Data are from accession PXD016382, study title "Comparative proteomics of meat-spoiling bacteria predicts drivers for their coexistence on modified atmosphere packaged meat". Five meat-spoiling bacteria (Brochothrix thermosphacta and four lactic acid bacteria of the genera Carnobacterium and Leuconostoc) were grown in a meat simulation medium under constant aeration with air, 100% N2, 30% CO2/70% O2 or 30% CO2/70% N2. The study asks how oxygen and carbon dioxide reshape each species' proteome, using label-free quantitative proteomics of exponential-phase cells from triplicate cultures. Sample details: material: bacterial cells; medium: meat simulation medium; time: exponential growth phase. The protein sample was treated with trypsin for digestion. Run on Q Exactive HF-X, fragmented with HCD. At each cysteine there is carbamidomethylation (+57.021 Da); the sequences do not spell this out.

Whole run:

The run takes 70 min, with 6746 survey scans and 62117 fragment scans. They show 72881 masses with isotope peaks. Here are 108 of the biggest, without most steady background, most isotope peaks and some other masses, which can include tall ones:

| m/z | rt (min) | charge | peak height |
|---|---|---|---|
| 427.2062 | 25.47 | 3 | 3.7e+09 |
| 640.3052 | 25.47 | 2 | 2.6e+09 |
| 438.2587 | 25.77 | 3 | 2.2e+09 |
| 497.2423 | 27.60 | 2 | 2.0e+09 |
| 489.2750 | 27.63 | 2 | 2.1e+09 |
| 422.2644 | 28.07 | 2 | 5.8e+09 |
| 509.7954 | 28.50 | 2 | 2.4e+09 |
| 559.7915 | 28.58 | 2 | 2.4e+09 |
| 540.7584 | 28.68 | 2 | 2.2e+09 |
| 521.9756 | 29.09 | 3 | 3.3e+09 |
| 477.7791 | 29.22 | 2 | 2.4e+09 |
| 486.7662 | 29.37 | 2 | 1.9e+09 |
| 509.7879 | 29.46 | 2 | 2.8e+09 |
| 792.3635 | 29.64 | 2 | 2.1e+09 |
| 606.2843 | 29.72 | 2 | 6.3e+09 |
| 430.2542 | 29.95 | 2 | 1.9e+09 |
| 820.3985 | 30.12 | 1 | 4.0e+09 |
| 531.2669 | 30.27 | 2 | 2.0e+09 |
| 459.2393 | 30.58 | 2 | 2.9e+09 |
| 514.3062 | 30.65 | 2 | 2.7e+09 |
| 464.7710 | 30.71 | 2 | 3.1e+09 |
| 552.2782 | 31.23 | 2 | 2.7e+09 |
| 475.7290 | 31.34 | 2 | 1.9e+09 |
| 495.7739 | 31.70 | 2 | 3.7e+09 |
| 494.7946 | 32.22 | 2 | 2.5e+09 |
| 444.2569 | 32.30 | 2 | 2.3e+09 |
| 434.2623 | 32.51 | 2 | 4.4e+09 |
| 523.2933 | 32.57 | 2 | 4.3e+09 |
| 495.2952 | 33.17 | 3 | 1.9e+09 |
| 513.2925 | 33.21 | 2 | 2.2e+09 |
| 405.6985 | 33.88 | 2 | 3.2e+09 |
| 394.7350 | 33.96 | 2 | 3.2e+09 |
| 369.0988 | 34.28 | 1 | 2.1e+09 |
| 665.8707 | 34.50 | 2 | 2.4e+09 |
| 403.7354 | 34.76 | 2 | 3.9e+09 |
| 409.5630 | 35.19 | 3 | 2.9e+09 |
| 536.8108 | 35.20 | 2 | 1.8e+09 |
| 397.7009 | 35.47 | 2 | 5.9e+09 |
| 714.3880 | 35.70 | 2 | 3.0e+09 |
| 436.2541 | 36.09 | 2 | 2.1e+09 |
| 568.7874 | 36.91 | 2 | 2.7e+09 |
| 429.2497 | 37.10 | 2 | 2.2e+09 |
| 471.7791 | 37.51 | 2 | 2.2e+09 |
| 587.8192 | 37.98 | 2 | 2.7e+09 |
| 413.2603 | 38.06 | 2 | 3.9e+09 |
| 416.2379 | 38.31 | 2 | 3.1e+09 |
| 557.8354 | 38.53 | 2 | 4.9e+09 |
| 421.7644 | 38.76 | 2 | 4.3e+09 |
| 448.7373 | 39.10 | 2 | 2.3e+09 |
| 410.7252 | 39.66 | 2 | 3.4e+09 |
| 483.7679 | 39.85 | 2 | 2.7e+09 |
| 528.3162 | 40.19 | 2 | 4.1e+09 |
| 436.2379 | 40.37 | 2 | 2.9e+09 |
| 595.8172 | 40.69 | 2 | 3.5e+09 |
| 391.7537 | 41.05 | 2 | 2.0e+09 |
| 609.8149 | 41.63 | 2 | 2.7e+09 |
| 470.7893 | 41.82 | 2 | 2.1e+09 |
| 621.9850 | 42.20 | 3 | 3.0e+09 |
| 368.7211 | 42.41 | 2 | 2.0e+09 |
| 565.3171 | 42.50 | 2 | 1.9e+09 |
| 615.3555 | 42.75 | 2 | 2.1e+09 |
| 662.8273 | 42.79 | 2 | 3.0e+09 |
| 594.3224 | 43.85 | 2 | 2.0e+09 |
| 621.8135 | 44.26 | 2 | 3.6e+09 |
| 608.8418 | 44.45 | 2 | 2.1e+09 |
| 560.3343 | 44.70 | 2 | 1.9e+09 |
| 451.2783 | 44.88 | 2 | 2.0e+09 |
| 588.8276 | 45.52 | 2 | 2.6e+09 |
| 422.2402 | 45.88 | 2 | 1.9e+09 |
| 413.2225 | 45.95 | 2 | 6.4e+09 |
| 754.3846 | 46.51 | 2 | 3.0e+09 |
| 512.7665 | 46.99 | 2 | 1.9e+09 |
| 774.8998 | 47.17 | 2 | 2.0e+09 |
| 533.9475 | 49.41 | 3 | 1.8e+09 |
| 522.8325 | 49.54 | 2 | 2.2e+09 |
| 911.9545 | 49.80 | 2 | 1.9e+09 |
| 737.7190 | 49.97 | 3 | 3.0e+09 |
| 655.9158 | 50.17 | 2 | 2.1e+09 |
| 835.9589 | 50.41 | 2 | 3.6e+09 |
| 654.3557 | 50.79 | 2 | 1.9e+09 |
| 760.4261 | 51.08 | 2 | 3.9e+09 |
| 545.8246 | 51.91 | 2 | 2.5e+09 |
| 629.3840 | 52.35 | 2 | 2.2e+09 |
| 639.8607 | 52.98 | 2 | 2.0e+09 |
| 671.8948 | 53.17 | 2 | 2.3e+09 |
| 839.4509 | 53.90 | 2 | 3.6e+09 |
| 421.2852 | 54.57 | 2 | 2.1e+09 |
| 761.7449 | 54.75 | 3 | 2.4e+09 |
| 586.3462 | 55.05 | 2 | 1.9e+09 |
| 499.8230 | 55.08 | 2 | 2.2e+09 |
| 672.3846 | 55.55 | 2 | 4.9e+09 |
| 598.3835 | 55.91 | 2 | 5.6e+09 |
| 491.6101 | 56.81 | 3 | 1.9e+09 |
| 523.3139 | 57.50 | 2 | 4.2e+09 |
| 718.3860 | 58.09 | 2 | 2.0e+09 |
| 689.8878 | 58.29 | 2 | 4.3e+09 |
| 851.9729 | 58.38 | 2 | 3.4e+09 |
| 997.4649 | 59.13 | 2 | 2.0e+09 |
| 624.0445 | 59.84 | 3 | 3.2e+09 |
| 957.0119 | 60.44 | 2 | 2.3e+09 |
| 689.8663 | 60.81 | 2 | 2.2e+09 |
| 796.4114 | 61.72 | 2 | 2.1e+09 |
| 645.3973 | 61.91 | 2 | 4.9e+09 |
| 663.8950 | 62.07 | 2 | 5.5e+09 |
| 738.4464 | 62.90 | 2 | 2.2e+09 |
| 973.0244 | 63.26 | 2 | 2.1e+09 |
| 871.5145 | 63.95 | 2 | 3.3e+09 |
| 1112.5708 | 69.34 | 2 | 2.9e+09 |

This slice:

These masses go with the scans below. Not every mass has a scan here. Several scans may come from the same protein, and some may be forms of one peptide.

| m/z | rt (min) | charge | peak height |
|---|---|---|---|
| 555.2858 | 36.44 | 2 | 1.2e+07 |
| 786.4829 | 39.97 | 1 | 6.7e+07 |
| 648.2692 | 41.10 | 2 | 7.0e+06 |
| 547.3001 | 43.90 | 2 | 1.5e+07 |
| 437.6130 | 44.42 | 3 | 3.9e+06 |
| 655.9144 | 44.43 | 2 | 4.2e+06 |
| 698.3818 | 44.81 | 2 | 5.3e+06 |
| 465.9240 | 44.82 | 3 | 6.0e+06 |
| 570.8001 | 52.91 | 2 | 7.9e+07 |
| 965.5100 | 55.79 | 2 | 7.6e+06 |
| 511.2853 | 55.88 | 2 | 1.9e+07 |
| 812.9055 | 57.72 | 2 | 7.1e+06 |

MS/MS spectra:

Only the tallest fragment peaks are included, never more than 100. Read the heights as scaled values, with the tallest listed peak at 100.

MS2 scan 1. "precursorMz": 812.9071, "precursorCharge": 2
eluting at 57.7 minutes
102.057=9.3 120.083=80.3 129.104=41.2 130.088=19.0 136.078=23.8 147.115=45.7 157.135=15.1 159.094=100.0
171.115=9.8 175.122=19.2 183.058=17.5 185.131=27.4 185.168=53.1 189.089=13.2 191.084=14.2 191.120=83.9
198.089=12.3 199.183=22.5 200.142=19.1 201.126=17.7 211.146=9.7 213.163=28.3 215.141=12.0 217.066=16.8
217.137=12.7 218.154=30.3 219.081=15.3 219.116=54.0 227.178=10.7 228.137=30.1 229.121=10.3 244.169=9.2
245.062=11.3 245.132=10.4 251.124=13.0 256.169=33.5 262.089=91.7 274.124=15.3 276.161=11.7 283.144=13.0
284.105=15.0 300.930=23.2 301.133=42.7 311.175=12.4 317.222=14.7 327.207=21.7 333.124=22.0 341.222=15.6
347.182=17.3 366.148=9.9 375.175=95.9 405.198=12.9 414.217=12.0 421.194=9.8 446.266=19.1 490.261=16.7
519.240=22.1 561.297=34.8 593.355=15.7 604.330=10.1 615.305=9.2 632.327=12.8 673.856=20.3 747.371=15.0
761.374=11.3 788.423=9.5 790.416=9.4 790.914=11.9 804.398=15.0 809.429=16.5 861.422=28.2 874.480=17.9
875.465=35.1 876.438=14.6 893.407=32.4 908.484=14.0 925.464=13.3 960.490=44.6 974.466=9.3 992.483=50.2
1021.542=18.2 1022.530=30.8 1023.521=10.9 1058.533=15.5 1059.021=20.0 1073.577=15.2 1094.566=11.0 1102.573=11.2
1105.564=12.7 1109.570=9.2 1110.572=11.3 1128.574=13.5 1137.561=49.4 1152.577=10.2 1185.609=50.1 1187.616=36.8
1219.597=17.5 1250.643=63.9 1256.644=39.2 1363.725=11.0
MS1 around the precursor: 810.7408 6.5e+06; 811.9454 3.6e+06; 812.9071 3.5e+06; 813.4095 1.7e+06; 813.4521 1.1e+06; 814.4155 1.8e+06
Explained peaks: 147.115 is y1, 276.161 is y2, 490.261 is y4, 788.423 is y7, 875.465 is y8, 1022.530 is y9, 1137.561 is y10, 1250.643 is y11, 1363.725 is y12, 262.089 is b2, 375.175 is b3, 129.104 is y1-H2O, 130.088 is y1-NH3, 673.856 is y12-NH3++, 198.089 is b2-CH4SO, 245.062 is b2-NH3, 311.175 is b3-CH4SO, 347.182 is a3, 804.398 is p-NH3++, 341.222 is internal NIL, 102.057 is imm(E), 120.083 is imm(F)
Best candidate: M(ox)NILDFSNALDVEK - high

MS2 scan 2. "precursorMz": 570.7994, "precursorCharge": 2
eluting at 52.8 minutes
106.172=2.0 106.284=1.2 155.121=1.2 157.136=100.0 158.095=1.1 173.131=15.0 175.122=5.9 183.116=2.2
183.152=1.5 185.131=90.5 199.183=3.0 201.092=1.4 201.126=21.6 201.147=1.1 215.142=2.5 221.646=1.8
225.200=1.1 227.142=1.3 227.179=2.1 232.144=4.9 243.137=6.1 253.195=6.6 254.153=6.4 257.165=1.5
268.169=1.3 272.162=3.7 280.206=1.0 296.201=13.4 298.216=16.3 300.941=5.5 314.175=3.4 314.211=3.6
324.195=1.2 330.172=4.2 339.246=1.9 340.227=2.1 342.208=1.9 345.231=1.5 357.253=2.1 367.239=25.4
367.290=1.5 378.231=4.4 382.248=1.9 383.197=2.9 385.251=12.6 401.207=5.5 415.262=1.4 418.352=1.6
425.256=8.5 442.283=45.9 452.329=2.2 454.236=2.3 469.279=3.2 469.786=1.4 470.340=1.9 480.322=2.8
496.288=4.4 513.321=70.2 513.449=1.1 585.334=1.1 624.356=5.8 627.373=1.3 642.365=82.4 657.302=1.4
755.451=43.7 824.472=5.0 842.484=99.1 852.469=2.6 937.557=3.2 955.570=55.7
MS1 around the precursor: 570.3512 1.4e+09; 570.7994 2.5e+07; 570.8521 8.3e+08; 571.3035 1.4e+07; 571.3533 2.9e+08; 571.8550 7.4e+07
Explained peaks: no assignments
Best candidate: no peptide assigned

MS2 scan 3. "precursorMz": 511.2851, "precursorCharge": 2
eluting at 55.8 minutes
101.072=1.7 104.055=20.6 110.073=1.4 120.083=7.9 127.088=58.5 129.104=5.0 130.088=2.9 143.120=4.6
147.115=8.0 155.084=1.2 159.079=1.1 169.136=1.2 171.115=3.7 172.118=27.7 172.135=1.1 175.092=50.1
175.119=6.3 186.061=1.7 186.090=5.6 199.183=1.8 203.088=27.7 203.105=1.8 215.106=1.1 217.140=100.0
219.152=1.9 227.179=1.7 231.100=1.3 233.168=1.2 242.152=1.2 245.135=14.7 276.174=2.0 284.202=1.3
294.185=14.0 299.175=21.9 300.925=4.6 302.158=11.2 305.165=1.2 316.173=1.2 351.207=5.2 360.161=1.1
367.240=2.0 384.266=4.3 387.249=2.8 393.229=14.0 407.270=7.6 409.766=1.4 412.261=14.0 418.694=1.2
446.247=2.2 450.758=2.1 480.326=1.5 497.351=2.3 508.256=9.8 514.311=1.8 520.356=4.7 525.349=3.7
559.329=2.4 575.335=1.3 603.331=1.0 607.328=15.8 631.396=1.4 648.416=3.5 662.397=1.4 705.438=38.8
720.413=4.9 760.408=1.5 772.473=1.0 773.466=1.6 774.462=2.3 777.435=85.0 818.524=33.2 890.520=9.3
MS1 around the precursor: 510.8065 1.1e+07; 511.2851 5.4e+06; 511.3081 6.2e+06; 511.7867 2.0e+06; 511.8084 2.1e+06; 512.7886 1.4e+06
Explained peaks: 175.119 is y1, 393.229 is y3, 508.256 is y4, 607.328 is y5, 720.413 is y6, 777.435 is y7, 890.520 is y8, 245.135 is b2, 302.158 is b3, 514.311 is b5, 305.165 is y2-NH3, 760.408 is y7-NH3, 217.140 is a2, 143.120 is internal IG-CO, 171.115 is internal IG, 215.106 is internal VD, 284.202 is internal IGL, 104.055 is imm(M), 120.083 is imm(F)
Best candidate: MIGLVDAFR - high
Likely co-fragmented peptide: AMIGQLIFK, 2+, precursor 510.80. Ions: 147.115 is y1, 203.088 is b2, 294.185 is y2, 316.173 is b3, 407.270 is y3, 520.356 is y4, 648.416 is y5, 705.438 is y6, 818.524 is y7

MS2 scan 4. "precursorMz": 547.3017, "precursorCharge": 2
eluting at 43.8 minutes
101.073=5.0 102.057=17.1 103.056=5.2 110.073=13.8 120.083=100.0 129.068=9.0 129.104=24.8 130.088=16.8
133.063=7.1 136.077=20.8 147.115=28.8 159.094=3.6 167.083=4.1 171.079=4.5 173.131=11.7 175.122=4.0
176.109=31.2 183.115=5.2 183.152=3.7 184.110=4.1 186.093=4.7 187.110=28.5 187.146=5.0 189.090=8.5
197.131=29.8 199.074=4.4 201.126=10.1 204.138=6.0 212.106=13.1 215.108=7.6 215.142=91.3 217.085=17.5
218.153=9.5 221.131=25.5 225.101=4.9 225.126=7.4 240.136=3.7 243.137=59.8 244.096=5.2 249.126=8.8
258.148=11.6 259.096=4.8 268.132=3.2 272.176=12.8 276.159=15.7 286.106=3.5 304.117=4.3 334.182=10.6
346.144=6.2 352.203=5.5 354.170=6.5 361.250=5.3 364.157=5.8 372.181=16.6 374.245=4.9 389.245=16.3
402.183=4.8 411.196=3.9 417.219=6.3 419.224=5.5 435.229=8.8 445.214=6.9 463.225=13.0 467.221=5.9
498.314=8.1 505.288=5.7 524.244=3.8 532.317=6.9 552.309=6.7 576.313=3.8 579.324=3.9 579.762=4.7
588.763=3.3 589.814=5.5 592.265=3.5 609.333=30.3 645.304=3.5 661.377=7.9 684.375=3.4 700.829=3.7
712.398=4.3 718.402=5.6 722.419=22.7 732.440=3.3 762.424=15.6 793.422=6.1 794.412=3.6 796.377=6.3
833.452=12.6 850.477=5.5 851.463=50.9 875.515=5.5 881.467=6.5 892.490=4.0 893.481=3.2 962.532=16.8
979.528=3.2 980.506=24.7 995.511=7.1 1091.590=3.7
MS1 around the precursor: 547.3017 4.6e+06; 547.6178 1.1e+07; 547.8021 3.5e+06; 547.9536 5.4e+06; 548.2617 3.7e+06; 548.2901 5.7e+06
Explained peaks: 147.115 is y1, 276.159 is y2, 389.245 is y3, 552.309 is y4, 609.333 is y5, 722.419 is y6, 851.463 is y7, 980.506 is y8, 243.137 is b2, 372.181 is b3, 129.104 is y1-H2O, 130.088 is y1-NH3, 258.148 is y2-H2O, 833.452 is y7-H2O, 225.126 is b2-H2O, 354.170 is b3-H2O, 215.142 is a2, 334.182 is internal LGY, 463.225 is internal ELGY, 102.057 is imm(E), 136.077 is imm(Y)
Best candidate: LEELGYIEK - high

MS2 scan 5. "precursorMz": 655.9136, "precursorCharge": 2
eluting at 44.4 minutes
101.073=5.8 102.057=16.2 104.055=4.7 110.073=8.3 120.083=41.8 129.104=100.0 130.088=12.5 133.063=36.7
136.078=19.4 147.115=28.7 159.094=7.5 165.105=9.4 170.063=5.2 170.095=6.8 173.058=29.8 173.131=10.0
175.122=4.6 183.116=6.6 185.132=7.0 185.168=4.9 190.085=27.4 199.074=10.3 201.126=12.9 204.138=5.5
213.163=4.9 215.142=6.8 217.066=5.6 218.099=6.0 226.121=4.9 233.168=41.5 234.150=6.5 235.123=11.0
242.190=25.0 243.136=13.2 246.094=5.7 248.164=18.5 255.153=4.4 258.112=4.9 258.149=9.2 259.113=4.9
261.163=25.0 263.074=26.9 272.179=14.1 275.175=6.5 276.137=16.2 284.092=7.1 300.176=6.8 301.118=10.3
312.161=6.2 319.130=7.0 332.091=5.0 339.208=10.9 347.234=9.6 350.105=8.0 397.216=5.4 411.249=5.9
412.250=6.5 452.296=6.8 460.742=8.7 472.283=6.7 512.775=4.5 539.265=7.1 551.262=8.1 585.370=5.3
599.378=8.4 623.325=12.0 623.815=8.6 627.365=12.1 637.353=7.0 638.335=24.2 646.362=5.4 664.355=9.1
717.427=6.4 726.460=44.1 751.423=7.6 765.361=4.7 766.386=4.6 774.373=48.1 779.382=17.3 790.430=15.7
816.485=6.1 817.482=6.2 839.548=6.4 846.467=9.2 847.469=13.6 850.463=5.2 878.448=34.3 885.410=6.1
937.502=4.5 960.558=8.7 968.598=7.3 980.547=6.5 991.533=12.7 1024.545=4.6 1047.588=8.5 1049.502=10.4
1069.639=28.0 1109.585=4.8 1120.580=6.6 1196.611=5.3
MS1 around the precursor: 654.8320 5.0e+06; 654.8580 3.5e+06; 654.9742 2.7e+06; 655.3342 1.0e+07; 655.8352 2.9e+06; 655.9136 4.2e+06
Explained peaks: 147.115 is y1, 275.175 is y2, 726.460 is y6, 839.548 is y7, 968.598 is y8, 1069.639 is y9, 599.378 is y10++, 242.190 is b2, 472.283 is b4, 585.370 is b5, 129.104 is y1-H2O, 130.088 is y1-NH3, 258.149 is y2-NH3, 101.073 is imm(Q), 102.057 is imm(E)
Best candidate: LKTEIPQLIQK - fairly high
Likely co-fragmented peptide: M(ox)DSLEQELVTK, 2+, precursor 654.83. Ions: 248.164 is y2, 263.074 is b2, 347.234 is y3, 350.105 is b3, 717.427 is y6, 846.467 is y7

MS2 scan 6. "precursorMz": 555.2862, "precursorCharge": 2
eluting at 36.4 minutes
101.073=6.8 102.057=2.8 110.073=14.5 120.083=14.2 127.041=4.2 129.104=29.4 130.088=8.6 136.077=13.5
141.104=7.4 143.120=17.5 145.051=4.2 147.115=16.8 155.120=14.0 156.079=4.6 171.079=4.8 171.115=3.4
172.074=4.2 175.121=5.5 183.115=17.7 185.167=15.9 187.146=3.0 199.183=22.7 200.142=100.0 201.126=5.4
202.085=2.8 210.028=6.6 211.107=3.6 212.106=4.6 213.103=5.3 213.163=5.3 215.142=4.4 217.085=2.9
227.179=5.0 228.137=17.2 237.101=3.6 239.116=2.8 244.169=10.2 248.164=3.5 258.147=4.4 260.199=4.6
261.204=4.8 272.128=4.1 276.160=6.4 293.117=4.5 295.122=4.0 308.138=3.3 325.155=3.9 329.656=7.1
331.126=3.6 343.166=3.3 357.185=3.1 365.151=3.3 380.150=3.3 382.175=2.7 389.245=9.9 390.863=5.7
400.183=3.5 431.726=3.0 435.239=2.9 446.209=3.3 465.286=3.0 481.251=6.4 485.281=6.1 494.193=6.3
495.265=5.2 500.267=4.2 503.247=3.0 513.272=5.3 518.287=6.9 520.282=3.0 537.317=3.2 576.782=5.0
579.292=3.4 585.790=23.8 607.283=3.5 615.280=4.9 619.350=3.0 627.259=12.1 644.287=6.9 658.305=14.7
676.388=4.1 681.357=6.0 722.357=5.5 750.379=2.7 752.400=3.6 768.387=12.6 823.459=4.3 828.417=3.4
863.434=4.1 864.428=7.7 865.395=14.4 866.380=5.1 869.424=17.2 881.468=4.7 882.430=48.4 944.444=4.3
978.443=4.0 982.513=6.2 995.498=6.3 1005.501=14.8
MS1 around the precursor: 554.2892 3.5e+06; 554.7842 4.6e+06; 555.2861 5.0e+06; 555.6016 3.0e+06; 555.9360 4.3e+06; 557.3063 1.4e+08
Explained peaks: 147.115 is y1, 276.160 is y2, 389.245 is y3, 518.287 is y4, 681.357 is y5, 768.387 is y6, 882.430 is y7, 228.137 is b2, 129.104 is y1-H2O, 130.088 is y1-NH3, 258.147 is y2-H2O, 750.379 is y6-H2O, 864.428 is y7-H2O, 865.395 is y7-NH3, 211.107 is b2-NH3, 325.155 is b3-NH3, 200.142 is a2, 365.151 is internal NSY, 380.150 is internal SYE, 494.193 is internal NSYE, 102.057 is imm(E), 136.077 is imm(Y)
Best candidate: NINSYELEK - high
Likely co-fragmented peptide: KLFGTEPYR, 2+, precursor 555.81. Ions: 175.121 is y1, 435.239 is y3, 722.357 is y6, 869.424 is y7, 982.513 is y8

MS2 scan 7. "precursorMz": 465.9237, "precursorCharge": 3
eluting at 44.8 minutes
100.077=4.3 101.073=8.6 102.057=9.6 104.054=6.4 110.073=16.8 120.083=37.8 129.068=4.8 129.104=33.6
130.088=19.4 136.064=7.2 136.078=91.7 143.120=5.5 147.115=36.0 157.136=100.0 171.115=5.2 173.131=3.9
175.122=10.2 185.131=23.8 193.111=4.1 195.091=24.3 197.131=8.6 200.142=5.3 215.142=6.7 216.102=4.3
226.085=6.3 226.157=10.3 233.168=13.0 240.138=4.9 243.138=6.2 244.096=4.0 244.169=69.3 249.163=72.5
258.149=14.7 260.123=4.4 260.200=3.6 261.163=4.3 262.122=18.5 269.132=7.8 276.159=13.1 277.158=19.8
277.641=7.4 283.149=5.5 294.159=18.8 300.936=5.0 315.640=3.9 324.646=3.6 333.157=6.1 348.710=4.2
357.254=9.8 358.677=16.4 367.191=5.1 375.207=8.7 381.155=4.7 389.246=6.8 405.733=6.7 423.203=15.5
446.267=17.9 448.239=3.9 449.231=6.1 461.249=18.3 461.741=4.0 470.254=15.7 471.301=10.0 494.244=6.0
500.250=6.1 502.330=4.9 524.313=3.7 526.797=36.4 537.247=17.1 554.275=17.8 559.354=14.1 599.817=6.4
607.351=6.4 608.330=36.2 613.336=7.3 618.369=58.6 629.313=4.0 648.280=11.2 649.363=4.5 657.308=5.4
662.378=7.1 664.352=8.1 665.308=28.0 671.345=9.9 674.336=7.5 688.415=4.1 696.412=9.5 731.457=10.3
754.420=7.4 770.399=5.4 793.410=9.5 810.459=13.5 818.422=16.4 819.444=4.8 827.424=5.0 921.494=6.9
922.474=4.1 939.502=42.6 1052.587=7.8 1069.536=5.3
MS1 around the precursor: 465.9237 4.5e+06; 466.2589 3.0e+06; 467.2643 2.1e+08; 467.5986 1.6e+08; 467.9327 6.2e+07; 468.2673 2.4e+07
Explained peaks: 147.115 is y1, 244.169 is y2, 357.254 is y3, 471.301 is y4, 618.369 is y5, 731.457 is y6, 195.091 is b2, 294.159 is b3, 423.203 is b4, 537.247 is b5, 269.132 is b5++, 665.308 is b6, 333.157 is b6++, 129.104 is y1-H2O, 130.088 is y1-NH3, 226.157 is y2-H2O, 260.123 is b5-H2O++, 648.280 is b6-NH3, 324.646 is b6-NH3++, 375.207 is internal IFN, 101.073 is imm(Q), 102.057 is imm(E), 110.073 is imm(H), 120.083 is imm(F)
Best candidate: GHVENQIFNLPK - high

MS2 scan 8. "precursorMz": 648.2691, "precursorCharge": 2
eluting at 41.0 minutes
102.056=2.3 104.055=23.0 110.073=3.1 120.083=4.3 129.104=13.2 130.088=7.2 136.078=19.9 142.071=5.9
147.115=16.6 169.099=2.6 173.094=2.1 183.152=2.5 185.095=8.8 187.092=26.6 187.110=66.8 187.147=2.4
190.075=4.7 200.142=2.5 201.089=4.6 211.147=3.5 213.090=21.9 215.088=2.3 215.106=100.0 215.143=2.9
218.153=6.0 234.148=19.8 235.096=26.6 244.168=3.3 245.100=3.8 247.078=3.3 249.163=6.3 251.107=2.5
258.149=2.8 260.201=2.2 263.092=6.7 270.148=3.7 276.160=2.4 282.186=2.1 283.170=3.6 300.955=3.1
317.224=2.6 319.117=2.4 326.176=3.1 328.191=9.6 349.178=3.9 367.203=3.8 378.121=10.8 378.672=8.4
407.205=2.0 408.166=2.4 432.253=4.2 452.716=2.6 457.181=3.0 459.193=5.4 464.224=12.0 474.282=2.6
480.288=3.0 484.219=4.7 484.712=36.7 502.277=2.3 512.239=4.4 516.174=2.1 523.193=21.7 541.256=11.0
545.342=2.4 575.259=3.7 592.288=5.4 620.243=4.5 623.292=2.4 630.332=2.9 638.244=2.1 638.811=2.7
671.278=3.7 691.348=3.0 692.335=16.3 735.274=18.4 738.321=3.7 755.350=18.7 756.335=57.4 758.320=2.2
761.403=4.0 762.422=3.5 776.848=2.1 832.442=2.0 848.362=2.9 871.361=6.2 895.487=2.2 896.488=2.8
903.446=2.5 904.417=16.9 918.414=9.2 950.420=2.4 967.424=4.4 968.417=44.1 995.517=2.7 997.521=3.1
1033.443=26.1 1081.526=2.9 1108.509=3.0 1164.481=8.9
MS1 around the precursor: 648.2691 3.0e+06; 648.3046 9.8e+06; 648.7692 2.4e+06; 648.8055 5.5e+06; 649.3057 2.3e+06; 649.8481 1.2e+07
Explained peaks: 147.115 is y1, 276.160 is y2, 407.205 is y3, 464.224 is y4, 592.288 is y5, 755.350 is y6, 918.414 is y7, 1033.443 is y8, 1164.481 is y9, 263.092 is b2, 378.121 is b3, 129.104 is y1-H2O, 130.088 is y1-NH3, 258.149 is y2-H2O, 575.259 is y5-NH3, 738.321 is y6-NH3, 235.096 is a2, 102.056 is imm(E), 104.055 is imm(M), 136.078 is imm(Y)
Best candidate: MMDYYQGMEK - high

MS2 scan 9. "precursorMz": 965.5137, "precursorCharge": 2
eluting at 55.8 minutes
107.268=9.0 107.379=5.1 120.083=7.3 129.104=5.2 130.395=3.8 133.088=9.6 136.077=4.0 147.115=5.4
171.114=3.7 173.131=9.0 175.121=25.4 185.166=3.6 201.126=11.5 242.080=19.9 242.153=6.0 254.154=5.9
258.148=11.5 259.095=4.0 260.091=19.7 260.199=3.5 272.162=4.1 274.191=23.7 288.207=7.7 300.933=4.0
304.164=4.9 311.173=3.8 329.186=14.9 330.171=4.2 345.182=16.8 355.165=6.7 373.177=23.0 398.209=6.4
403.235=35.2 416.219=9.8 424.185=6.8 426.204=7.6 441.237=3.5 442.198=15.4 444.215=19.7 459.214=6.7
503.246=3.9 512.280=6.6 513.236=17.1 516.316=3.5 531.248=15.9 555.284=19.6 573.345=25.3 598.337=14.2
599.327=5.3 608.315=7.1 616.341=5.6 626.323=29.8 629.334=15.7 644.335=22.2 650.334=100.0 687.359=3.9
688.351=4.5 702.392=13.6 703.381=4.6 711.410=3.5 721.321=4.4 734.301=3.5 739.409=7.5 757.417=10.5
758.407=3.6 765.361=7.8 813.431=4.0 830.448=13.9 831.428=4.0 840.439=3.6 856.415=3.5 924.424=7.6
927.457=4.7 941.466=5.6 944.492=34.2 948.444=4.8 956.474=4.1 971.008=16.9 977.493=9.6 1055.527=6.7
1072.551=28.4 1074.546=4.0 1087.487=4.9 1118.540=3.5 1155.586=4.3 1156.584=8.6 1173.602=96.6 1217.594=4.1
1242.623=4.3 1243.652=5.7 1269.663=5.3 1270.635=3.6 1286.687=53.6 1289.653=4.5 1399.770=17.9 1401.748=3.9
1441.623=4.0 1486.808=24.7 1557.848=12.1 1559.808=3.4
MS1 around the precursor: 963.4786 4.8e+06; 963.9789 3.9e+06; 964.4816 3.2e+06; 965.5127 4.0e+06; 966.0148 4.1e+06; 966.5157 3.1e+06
Explained peaks: 175.121 is y1, 274.191 is y2, 403.235 is y3, 516.316 is y4, 573.345 is y5, 702.392 is y6, 830.448 is y7, 944.492 is y8, 1072.551 is y9, 1173.602 is y10, 1286.687 is y11, 1399.770 is y12, 1486.808 is y13, 1557.848 is y14, 260.091 is b3, 373.177 is b4, 444.215 is b5, 531.248 is b6, 644.335 is b7, 757.417 is b8, 927.457 is y8-NH3, 1055.527 is y9-NH3, 1155.586 is y10-H2O, 1156.584 is y10-NH3, 1269.663 is y11-NH3, 242.080 is b3-H2O, 355.165 is b4-H2O, 426.204 is b5-H2O, 513.236 is b6-H2O, 626.323 is b7-H2O, 739.409 is b8-H2O, 345.182 is a4, 416.219 is a5, 616.341 is a7, 171.114 is internal GL, 173.131 is internal SL-CO, 201.126 is internal SL, 242.153 is internal GLA, 254.154 is internal LAS-H2O, 258.148 is internal SGL, 272.162 is internal LAS, 329.186 is internal SGLA
Best candidate: DSGLASLITQNQEGIEVR - high

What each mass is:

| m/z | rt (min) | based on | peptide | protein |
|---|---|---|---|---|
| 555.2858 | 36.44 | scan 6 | NINSYELEK | hrcA |
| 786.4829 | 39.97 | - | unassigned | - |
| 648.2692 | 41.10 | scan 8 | MMDYYQGMEK | hrcA |
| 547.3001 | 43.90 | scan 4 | LEELGYIEK | hrcA |
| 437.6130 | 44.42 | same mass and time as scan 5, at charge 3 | LKTEIPQLIQK | hrcA |
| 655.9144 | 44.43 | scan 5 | LKTEIPQLIQK | hrcA |
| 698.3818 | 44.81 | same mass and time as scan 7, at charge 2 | GHVENQIFNLPK | hrcA |
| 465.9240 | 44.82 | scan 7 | GHVENQIFNLPK | hrcA |
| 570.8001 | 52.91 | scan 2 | unassigned | - |
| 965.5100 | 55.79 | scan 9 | DSGLASLITQNQEGIEVR | hrcA |
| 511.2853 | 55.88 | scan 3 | MIGLVDAFR | hrcA |
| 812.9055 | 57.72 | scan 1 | M(ox)NILDFSNALDVEK | hrcA |

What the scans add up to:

- Scans 1, 3, 4, 5, 6, 7, 8 and 9: 8 peptides of Heat-inducible transcription repressor HrcA (hrcA, A0A5F0N0W3). These scans cover residues 49-57, 156-176, 197-207, 237-250, 261-278, 321-329 and 336-345 of its 345 residues.